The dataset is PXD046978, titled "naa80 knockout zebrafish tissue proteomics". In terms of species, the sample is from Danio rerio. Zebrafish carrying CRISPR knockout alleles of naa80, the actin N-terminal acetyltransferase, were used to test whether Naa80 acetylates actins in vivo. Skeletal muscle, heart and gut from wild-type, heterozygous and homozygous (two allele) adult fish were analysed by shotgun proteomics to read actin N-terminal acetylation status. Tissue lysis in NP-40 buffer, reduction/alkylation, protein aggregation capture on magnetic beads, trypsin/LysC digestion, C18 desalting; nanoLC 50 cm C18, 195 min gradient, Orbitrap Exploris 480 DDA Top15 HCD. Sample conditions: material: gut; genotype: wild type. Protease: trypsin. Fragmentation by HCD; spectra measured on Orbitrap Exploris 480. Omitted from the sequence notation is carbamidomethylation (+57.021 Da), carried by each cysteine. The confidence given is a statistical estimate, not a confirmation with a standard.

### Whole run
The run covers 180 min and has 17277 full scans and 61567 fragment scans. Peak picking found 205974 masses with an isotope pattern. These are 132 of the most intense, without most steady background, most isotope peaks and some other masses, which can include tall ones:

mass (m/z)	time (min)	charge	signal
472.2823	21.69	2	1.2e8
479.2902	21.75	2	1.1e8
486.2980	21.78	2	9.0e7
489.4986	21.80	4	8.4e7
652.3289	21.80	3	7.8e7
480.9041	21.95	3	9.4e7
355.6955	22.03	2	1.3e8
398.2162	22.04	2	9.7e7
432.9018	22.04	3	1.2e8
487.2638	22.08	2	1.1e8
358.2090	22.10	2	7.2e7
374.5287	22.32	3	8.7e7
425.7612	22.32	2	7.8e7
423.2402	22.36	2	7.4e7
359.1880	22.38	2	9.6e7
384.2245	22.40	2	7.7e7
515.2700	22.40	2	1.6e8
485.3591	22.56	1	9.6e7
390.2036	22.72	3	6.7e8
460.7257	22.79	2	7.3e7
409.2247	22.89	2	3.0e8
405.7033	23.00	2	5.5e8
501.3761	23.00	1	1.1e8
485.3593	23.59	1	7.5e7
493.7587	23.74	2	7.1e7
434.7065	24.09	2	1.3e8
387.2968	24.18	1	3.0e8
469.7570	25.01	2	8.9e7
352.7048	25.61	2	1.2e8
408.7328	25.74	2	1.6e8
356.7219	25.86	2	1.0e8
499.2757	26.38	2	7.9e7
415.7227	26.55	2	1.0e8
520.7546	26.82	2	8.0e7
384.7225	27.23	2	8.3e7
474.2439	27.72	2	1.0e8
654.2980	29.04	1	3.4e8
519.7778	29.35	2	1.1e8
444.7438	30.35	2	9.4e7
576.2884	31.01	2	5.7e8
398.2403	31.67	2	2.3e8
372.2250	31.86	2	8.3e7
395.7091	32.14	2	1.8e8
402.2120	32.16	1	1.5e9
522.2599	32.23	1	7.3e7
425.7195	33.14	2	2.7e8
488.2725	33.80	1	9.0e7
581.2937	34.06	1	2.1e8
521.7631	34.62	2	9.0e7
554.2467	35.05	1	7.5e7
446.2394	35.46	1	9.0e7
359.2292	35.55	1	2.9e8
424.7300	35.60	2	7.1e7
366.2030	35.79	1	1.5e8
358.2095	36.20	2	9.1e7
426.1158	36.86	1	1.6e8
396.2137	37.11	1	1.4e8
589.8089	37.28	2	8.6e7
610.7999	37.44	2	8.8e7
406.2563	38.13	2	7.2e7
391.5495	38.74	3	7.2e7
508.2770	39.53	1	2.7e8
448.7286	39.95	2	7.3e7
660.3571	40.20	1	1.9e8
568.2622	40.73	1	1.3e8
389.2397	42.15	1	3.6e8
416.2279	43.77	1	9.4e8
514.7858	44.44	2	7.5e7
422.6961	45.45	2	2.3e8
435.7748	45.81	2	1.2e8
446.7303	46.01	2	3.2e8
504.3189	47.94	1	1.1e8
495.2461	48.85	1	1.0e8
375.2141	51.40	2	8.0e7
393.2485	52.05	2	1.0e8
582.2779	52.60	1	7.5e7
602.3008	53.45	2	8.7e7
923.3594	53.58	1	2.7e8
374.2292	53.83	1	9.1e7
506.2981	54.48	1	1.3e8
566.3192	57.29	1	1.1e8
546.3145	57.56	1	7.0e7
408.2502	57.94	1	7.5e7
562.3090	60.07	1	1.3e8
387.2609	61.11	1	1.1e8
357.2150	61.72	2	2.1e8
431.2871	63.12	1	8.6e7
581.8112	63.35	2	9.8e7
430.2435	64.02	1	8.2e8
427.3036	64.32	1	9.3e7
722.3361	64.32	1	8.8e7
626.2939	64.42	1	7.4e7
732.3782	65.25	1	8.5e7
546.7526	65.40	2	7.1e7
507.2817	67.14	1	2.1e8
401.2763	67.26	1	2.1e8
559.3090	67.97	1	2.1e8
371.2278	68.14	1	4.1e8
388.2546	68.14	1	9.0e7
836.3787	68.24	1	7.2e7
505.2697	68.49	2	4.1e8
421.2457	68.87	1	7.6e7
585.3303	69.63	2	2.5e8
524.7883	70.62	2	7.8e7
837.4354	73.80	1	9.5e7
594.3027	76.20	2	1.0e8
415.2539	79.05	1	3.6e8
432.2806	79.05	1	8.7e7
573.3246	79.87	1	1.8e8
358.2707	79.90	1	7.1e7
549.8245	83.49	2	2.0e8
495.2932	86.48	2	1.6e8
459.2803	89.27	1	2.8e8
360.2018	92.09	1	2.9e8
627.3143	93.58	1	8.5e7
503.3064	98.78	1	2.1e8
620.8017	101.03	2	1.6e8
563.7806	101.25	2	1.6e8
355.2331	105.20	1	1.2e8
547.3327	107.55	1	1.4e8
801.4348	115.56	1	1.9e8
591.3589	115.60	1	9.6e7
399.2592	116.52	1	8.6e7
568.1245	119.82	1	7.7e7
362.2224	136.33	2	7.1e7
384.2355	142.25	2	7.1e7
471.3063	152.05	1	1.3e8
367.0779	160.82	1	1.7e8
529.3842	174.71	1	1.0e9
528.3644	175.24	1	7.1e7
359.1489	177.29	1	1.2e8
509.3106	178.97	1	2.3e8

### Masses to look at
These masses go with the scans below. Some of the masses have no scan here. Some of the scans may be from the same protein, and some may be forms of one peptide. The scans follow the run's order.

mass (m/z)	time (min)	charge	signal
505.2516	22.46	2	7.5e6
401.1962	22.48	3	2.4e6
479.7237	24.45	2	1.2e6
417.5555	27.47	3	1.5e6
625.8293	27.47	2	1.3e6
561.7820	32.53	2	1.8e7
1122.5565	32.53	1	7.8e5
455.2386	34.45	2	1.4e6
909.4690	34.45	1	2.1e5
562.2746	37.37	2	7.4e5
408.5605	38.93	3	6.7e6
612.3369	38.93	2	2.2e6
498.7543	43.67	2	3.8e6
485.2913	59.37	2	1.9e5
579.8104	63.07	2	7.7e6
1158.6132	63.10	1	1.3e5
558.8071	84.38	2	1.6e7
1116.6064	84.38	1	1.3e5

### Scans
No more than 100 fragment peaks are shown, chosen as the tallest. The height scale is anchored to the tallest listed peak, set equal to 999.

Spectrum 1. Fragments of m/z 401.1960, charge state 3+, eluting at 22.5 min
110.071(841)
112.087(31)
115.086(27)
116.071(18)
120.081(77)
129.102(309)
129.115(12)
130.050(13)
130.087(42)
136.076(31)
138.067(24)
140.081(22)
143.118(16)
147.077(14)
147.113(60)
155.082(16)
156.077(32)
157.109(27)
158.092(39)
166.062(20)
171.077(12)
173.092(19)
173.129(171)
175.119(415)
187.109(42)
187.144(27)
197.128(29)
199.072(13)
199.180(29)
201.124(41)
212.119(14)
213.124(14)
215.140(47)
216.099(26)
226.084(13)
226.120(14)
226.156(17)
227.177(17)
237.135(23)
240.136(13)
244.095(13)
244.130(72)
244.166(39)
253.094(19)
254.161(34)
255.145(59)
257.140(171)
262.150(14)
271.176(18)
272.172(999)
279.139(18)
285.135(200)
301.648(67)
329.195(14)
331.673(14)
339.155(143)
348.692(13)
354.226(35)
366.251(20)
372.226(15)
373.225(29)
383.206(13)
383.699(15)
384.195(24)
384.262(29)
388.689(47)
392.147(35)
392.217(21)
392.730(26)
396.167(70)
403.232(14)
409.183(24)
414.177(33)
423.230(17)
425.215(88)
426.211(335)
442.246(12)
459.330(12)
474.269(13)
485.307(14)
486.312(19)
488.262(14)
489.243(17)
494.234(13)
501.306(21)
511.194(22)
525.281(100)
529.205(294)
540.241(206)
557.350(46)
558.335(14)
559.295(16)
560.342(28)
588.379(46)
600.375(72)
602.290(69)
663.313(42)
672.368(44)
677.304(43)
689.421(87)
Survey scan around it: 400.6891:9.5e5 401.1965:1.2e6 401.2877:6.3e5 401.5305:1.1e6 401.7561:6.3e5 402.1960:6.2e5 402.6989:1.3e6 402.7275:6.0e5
Peaks accounted for:
mz,ion
110.071,imm. H
112.087,imm. R-NH3
129.115,a1
136.076,imm. Y
157.109,y1-H2O
158.092,y1-NH3
175.119,y1
262.150,y2
331.673,b6++
339.155,y5++
388.689,y6++
409.183,b4-NH3
425.215,y3
426.211,b4
525.281,b5
540.241,y4
677.304,y5
Best hit: RGPDVHDYSR - almost certain

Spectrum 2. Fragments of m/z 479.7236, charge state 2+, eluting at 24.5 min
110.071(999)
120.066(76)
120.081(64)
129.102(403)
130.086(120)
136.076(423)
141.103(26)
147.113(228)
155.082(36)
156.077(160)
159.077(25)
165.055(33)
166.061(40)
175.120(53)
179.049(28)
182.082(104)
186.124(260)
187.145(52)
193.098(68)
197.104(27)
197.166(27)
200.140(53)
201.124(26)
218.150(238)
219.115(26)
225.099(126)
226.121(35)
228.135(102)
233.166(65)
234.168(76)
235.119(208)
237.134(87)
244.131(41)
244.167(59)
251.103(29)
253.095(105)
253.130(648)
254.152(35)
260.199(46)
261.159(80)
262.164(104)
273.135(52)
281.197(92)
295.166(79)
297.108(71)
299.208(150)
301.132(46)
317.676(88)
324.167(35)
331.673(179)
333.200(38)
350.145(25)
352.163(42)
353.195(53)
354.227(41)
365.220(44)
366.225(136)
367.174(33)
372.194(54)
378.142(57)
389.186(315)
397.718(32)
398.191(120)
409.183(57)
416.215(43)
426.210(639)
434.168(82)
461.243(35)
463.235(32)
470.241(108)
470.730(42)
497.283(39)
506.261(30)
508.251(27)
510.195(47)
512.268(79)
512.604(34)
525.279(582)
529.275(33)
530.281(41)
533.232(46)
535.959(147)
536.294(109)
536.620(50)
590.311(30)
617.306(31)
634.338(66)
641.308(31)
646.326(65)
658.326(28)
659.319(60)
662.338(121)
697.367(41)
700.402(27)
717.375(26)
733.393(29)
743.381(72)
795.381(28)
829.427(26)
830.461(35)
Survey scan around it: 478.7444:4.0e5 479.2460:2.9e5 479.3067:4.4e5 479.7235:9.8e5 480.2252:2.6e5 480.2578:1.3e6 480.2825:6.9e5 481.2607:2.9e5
Relative to scan 1, this peptide measures about 243.13 Da lighter. The peaks in common include scan 1's b4, b5 and b6++. Moved by the same mass: scan 1's y3 to 182.082 (y1 here), y4 to 297.108 (y2 here), y5 to 434.168 (y3 here).
Peaks accounted for:
mz,ion
110.071,imm. H
136.076,imm. Y
182.082,y1
197.104,b2-NH3
297.108,y2
331.673,b6++
352.163,internal-DVH
389.186,b7++
409.183,b4-NH3
426.210,b4
434.168,y3
497.283,a5
508.251,b5-NH3
525.279,b5
533.232,y4
662.338,b6
Best hit: RGPDVHDY - highly likely

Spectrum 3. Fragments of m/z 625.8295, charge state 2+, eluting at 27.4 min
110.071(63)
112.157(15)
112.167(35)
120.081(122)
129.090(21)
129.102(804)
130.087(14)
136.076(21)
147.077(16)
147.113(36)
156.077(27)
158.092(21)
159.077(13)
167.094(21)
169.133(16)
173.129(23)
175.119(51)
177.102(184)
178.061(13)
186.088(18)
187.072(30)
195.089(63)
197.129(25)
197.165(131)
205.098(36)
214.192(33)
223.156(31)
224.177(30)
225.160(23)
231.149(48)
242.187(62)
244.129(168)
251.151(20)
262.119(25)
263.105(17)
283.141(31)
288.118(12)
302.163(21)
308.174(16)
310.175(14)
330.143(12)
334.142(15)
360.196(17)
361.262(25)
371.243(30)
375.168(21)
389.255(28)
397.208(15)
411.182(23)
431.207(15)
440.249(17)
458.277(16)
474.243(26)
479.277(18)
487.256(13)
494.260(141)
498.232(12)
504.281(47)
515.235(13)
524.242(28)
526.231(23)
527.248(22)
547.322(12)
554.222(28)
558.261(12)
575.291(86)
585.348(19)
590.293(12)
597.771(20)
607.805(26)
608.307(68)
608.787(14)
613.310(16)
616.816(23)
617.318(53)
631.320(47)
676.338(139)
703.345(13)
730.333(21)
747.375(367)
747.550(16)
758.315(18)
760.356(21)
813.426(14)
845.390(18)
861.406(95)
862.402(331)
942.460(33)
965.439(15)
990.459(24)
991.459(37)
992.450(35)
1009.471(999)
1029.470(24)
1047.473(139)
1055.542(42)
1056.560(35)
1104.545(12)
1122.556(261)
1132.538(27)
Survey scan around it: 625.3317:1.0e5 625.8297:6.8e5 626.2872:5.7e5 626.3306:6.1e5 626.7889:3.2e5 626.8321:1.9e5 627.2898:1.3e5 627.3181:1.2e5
Peaks accounted for:
mz,ion
120.081,imm. F
158.092,y1-NH3
159.077,internal-DA-CO
175.119,y1
186.088,internal-NA
187.072,internal-DA
214.192,a2
224.177,b2-H2O
225.160,b2-NH3
242.187,b2
263.105,internal-FD
288.118,internal-DAT
330.143,internal-TNN
334.142,internal-FDA
360.196,y3
361.262,a3
371.243,b3-H2O
389.255,b3
474.243,y4
487.256,b4-NH3
504.281,b4
558.261,y5-NH3
575.291,y5
617.318,prec-NH3++
676.338,y6
747.375,y7
862.402,y8
991.459,y9-H2O
992.450,y9-NH3
1009.471,y9
1104.545,y10-H2O
1122.556,y10
Best hit: KIFDATTNNAR - almost certain

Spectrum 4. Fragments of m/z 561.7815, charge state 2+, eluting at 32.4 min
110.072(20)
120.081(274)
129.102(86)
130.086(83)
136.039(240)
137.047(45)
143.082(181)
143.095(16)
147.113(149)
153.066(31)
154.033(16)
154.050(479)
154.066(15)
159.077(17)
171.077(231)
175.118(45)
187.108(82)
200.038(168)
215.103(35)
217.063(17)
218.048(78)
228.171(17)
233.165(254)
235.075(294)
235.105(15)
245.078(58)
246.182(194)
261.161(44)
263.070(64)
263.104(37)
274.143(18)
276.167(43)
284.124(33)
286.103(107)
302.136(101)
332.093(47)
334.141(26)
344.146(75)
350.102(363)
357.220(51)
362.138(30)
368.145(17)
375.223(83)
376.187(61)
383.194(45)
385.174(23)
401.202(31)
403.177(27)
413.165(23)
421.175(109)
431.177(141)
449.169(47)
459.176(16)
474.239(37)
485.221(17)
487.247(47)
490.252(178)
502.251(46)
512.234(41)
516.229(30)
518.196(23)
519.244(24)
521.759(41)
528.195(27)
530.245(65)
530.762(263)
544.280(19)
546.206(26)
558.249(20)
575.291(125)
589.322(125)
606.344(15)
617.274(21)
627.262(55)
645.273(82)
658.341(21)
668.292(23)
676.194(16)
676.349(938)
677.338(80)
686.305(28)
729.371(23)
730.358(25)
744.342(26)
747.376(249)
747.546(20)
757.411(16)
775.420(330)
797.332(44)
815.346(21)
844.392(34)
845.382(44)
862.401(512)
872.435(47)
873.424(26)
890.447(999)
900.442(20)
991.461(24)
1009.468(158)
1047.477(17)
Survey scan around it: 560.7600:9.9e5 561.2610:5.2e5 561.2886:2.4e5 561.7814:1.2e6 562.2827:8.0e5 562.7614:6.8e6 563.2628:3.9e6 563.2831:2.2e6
Compared with scan 3, this peptide measures about 128.10 Da lighter. The peaks in common include that scan's y1, y4, y5, y7, y8 and y9. Shifted by that mass: scan 3's b3 to 261.161 (b2 here), b4 to 376.187 (b3 here).
Peaks accounted for:
mz,ion
120.081,imm. F
175.118,y1
233.165,a2
261.161,b2
274.143,internal-ATT
334.141,internal-FDA
376.187,b3
474.239,y4
575.291,y5
729.371,y7-H2O
730.358,y7-NH3
747.376,y7
844.392,y8-H2O
845.382,y8-NH3
862.401,y8
991.461,y9-H2O
1009.468,y9
Best hit: IFDATTNNAR - almost certain

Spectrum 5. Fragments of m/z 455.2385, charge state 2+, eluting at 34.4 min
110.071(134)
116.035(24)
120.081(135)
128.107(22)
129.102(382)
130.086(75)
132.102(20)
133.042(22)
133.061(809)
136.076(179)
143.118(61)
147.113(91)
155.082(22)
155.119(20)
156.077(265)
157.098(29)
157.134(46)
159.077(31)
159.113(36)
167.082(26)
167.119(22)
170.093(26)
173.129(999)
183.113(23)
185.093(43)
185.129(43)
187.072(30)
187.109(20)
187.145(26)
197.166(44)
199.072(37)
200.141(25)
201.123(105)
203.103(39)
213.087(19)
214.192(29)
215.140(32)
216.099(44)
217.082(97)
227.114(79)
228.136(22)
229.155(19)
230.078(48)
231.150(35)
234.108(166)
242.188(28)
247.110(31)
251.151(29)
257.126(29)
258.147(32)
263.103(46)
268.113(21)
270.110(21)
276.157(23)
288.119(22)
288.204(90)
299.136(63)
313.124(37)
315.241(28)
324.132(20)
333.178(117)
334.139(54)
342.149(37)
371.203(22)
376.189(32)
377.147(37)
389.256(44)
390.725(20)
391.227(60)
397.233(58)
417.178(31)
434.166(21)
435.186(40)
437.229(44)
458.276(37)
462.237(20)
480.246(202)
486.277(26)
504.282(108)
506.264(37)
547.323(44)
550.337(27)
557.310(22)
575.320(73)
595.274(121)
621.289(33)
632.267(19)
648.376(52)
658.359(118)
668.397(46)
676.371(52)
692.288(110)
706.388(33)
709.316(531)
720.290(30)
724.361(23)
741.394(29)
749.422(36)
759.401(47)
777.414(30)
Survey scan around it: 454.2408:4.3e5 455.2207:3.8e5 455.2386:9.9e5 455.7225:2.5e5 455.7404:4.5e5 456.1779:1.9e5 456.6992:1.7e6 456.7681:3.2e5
Relative to scan 3, the neutral mass is about 341.18 Da lighter. Recurring here: that scan's b2, b3 and b4. Moved by the same mass: that scan's y4 to 133.061 (y1 here), y5 to 234.108 (y2 here).
Peaks accounted for:
mz,ion
116.035,y1-NH3
120.081,imm. F
133.061,y1
214.192,a2
216.099,y2-H2O
217.082,y2-NH3
234.108,y2
242.188,b2
270.110,internal-DAT-H2O
288.119,internal-DAT
334.139,internal-FDA
376.189,internal-IFD
389.256,b3
435.186,internal-FDAT
486.277,b4-H2O
504.282,b4
547.323,a5
557.310,b5-H2O
575.320,b5
648.376,a6
658.359,b6-H2O
676.371,b6
749.422,a7
759.401,b7-H2O
777.414,b7
Best hit: KIFDATTN - almost certain

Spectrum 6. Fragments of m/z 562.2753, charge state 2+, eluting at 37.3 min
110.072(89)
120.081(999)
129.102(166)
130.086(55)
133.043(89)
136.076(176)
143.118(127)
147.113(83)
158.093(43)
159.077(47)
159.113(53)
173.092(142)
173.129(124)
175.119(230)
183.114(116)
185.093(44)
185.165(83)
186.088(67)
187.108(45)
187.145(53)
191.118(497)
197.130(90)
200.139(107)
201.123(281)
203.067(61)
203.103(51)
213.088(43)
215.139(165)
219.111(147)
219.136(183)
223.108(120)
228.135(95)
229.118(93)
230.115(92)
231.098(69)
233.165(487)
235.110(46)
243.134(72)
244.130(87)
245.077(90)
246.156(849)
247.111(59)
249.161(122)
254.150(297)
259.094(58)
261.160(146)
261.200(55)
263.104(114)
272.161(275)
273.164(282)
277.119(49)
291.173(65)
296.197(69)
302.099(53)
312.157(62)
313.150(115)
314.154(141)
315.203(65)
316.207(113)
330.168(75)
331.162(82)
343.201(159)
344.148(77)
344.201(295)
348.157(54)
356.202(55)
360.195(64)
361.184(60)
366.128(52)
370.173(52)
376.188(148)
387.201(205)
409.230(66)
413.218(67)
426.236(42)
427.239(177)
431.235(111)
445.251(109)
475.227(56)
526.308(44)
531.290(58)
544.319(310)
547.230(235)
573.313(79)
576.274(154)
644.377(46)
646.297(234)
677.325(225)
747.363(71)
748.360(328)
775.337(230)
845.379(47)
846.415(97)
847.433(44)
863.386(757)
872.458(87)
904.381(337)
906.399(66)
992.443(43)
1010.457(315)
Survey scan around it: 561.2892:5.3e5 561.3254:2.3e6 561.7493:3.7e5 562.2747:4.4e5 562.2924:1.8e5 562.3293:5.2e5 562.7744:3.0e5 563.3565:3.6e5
Compared with scan 4, the neutral mass is about 0.99 Da heavier. Shared peaks include scan 4's b2, b3 and y1. Shifted by that mass: scan 4's y4 to 475.227, y5 to 576.274, y7 to 748.360, y8 to 863.386, y9 to 1010.457.
Peaks accounted for:
mz,ion
120.081,imm. F
158.093,y1-NH3
175.119,y1
233.165,a2
246.156,y2
261.160,b2
361.184,y3
376.188,b3
475.227,y4
576.274,y5
677.325,y6
748.360,y7
845.379,y8-H2O
863.386,y8
992.443,y9-H2O
1010.457,y9
Best hit: IFDATTNN[Deamidated]AR - highly likely

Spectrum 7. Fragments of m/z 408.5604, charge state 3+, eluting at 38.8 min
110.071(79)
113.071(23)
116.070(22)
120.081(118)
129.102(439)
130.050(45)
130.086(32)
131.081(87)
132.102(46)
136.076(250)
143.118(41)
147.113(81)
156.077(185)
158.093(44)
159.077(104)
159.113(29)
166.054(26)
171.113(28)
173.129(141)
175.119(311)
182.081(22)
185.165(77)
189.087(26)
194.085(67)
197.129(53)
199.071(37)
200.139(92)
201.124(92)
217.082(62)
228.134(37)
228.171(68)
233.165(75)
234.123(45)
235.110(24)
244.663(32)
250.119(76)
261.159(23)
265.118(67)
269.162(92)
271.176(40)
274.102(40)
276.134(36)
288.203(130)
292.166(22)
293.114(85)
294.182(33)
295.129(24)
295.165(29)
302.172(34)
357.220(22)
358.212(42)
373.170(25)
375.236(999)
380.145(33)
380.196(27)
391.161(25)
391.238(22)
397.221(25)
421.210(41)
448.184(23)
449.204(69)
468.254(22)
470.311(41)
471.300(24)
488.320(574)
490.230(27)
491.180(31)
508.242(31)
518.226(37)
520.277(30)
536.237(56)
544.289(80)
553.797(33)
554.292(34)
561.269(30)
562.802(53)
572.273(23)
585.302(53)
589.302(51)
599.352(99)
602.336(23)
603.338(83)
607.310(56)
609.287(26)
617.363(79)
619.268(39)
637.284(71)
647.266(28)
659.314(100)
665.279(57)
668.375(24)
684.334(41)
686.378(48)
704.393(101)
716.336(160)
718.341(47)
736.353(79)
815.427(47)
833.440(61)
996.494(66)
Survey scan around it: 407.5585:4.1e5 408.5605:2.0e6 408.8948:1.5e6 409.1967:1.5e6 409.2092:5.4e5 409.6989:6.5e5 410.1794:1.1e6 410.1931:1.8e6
Peaks accounted for:
mz,ion
136.076,imm. Y
158.093,y1-NH3
173.129,internal-LS-CO
175.119,y1
189.087,internal-ES-CO
199.071,internal-ES-H2O
201.124,internal-LS
217.082,internal-ES
228.171,b2
244.663,y4++
265.118,internal-YE-CO
271.176,y2-NH3
288.203,y2
292.166,internal-KY
293.114,internal-YE
358.212,y3-NH3
375.236,y3
380.145,internal-YES
391.238,b3
421.210,internal-KYE
470.311,y4-H2O
488.320,y4
508.242,internal-KYES
520.277,b4
553.797,y9-H2O++
554.292,y9-NH3++
562.802,y9++
589.302,b5-H2O
599.352,y5-H2O
607.310,b5
617.363,y5
686.378,y6-H2O
704.393,y6
718.341,b6-H2O
736.353,b6
815.427,y7-H2O
833.440,y7
996.494,y8
Best hit: VKYESELSIR - almost certain

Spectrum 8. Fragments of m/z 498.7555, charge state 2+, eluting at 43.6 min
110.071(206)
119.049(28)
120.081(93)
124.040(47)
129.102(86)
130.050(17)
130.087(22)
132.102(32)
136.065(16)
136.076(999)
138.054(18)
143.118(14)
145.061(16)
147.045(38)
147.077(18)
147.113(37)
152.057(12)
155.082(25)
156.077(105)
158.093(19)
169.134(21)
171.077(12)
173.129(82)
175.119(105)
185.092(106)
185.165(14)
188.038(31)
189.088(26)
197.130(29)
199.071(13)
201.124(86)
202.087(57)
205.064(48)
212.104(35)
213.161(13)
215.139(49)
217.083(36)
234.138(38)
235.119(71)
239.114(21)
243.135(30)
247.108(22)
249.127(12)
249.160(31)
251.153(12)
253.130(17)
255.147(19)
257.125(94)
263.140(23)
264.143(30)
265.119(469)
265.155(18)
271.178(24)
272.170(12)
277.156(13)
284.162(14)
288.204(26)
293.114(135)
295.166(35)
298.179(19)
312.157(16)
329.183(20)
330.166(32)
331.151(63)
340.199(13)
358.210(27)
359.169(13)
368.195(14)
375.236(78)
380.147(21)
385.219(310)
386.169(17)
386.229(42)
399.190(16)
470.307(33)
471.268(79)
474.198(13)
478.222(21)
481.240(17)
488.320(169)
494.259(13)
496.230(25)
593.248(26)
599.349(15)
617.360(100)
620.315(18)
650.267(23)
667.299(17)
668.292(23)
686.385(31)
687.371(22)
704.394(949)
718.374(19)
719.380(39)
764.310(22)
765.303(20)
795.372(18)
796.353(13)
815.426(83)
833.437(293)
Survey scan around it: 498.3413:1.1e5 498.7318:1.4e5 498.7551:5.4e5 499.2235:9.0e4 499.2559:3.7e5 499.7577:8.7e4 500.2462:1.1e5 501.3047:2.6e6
Against scan 7, the neutral mass is about 227.16 Da lighter. Shared peaks include that scan's y1, y2, y3, y4, y5, y6 and y7. Shifted by that mass: scan 7's b4 to 293.114 (b2 here), b5 to 380.147 (b3 here).
Peaks accounted for:
mz,ion
136.076,imm. Y
158.093,y1-NH3
173.129,internal-LS-CO
175.119,y1
189.088,internal-ES-CO
199.071,internal-ES-H2O
201.124,internal-LS
215.139,internal-EL-CO
217.083,internal-ES
243.135,internal-EL
265.119,a2
271.178,y2-NH3
288.204,y2
293.114,b2
312.157,internal-SEL-H2O
330.166,internal-SEL
358.210,y3-NH3
375.236,y3
380.147,b3
470.307,y4-H2O
488.320,y4
599.349,y5-H2O
617.360,y5
686.385,y6-H2O
687.371,y6-NH3
704.394,y6
815.426,y7-H2O
833.437,y7
Best hit: YESELSIR - almost certain

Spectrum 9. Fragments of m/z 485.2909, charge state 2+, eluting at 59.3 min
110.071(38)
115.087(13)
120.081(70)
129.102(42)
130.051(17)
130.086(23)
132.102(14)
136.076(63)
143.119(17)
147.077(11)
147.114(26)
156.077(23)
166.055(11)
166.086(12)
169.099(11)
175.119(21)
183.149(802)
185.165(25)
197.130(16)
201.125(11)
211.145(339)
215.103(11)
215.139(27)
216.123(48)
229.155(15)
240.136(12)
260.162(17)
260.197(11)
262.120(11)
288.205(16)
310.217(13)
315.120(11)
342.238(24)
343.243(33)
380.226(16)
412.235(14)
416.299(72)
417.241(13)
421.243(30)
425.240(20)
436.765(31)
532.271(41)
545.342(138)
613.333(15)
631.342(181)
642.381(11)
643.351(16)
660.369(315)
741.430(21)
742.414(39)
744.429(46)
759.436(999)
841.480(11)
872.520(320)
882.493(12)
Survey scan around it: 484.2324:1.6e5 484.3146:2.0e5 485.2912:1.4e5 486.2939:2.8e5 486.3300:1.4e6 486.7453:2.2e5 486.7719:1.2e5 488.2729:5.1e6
Peaks accounted for:
mz,ion
129.102,y1-H2O
130.086,y1-NH3
147.114,y1
183.149,a2
211.145,b2
215.103,internal-VD
310.217,b3
380.226,y6++
412.235,b7++
416.299,y3
425.240,b4
436.765,y7++
545.342,y4
660.369,y5
741.430,y6-H2O
742.414,y6-NH3
759.436,y6
872.520,y7
Best hit: PIVDELRK - almost certain

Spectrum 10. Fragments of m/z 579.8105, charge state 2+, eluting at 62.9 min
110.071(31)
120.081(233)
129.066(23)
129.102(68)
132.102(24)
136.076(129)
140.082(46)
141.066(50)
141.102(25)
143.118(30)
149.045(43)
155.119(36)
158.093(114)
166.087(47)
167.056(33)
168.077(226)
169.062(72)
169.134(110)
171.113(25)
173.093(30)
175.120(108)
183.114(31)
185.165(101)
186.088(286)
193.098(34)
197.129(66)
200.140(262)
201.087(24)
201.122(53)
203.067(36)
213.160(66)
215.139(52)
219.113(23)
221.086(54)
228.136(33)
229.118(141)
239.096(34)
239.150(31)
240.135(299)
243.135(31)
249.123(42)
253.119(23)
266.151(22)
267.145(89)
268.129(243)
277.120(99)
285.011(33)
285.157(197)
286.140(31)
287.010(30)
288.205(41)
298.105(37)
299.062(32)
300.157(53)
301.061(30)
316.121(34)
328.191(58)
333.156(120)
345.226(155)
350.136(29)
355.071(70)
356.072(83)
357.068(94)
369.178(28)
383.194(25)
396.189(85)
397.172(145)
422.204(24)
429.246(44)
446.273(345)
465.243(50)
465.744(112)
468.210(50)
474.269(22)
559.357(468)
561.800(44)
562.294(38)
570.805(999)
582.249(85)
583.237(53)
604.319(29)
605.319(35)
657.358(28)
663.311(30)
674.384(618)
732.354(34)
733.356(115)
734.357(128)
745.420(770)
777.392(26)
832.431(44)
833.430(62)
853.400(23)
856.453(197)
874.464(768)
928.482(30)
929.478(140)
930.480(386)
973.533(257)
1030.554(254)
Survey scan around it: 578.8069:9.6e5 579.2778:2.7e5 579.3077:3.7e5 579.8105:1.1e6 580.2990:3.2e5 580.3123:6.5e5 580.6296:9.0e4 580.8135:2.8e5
Peaks accounted for:
mz,ion
143.118,internal-GL-CO
158.093,a2
168.077,b2-H2O
169.062,b2-NH3
171.113,internal-GL
173.093,internal-EA-CO
175.120,y1
186.088,b2
197.129,internal-IT-H2O
201.087,internal-EA
201.122,internal-VE-CO
215.139,internal-IT
229.118,internal-VE
267.145,b3-H2O
268.129,b3-NH3
285.157,b3
286.140,internal-GVE
288.205,y2
300.157,internal-VEA
345.226,y3
396.189,b4-H2O
397.172,b4-NH3
429.246,y4-NH3
446.273,y4
468.210,b5-NH3
559.357,y5
570.805,prec-H2O++
582.249,b6-H2O
583.237,b6-NH3
657.358,y6-NH3
674.384,y6
745.420,y7
853.400,b9-H2O
856.453,y8-H2O
874.464,y8
973.533,y9
1030.554,y10
Best hit: QGVEADITGLR - almost certain

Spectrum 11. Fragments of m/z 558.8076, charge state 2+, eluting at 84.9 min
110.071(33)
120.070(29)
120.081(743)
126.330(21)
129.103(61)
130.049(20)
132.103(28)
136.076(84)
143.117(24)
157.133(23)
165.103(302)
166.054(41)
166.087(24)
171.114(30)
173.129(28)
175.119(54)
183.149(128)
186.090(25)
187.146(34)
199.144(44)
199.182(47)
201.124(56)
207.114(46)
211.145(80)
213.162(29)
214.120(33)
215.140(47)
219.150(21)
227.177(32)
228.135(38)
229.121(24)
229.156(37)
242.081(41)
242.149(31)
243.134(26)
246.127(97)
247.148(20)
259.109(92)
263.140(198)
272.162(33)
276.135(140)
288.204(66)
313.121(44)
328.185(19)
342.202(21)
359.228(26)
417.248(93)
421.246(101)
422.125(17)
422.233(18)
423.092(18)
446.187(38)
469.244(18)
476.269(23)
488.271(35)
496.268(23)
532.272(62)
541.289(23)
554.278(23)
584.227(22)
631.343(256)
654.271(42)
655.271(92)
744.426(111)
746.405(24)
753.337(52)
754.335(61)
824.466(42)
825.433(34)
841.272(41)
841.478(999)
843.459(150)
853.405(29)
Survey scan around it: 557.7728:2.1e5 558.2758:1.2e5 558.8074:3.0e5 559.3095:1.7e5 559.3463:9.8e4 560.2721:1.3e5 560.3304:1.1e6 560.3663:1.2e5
Peaks accounted for:
mz,ion
120.081,imm. F
175.119,y1
183.149,internal-PI-CO
211.145,internal-PI
213.162,internal-IV
215.140,internal-EL-CO
243.134,internal-EL
259.109,b2-NH3
276.135,b2
288.204,y2
328.185,internal-IVD
417.248,y3
421.246,y7++
469.244,b4-NH3
476.269,y8-H2O++
532.272,y4
631.343,y5
744.426,y6
841.478,y7
Best hit: FQPIVDELR - almost certain

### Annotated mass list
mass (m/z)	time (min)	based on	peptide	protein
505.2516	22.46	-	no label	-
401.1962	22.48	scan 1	RGPDVHDYSR	krt18 (or a close relative)
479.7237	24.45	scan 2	RGPDVHDY	krt18 (or a close relative)
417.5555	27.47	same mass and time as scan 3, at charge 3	KIFDATTNNAR	krt18 (or a close relative)
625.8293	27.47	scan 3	KIFDATTNNAR	krt18 (or a close relative)
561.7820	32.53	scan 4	IFDATTNNAR	krt18 (or a close relative)
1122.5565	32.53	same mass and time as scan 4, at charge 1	IFDATTNNAR	krt18 (or a close relative)
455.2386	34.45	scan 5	KIFDATTN	krt18 (or a close relative)
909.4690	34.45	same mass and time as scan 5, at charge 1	KIFDATTN	krt18 (or a close relative)
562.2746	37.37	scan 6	IFDATTNN[Deamidated]AR	krt18 (or a close relative)
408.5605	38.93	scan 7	VKYESELSIR	krt18 (or a close relative)
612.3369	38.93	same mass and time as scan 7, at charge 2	VKYESELSIR	krt18 (or a close relative)
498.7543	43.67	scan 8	YESELSIR	krt18 (or a close relative)
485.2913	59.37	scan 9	PIVDELRK	krt18 (or a close relative)
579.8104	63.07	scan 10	QGVEADITGLR	krt18 (or a close relative)
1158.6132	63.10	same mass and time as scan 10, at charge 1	QGVEADITGLR	krt18 (or a close relative)
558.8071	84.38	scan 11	FQPIVDELR	krt18 (or a close relative)
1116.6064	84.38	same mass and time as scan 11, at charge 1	FQPIVDELR	krt18 (or a close relative)

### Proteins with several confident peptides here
- Scans 1, 2, 3, 4, 5, 6, 7, 8, 9, 10 and 11: 10 peptides of Keratin, type I cytoskeletal 18 (krt18, Q7ZTS4). These scans cover residues 123-153 and 170-190 of its 431 residues.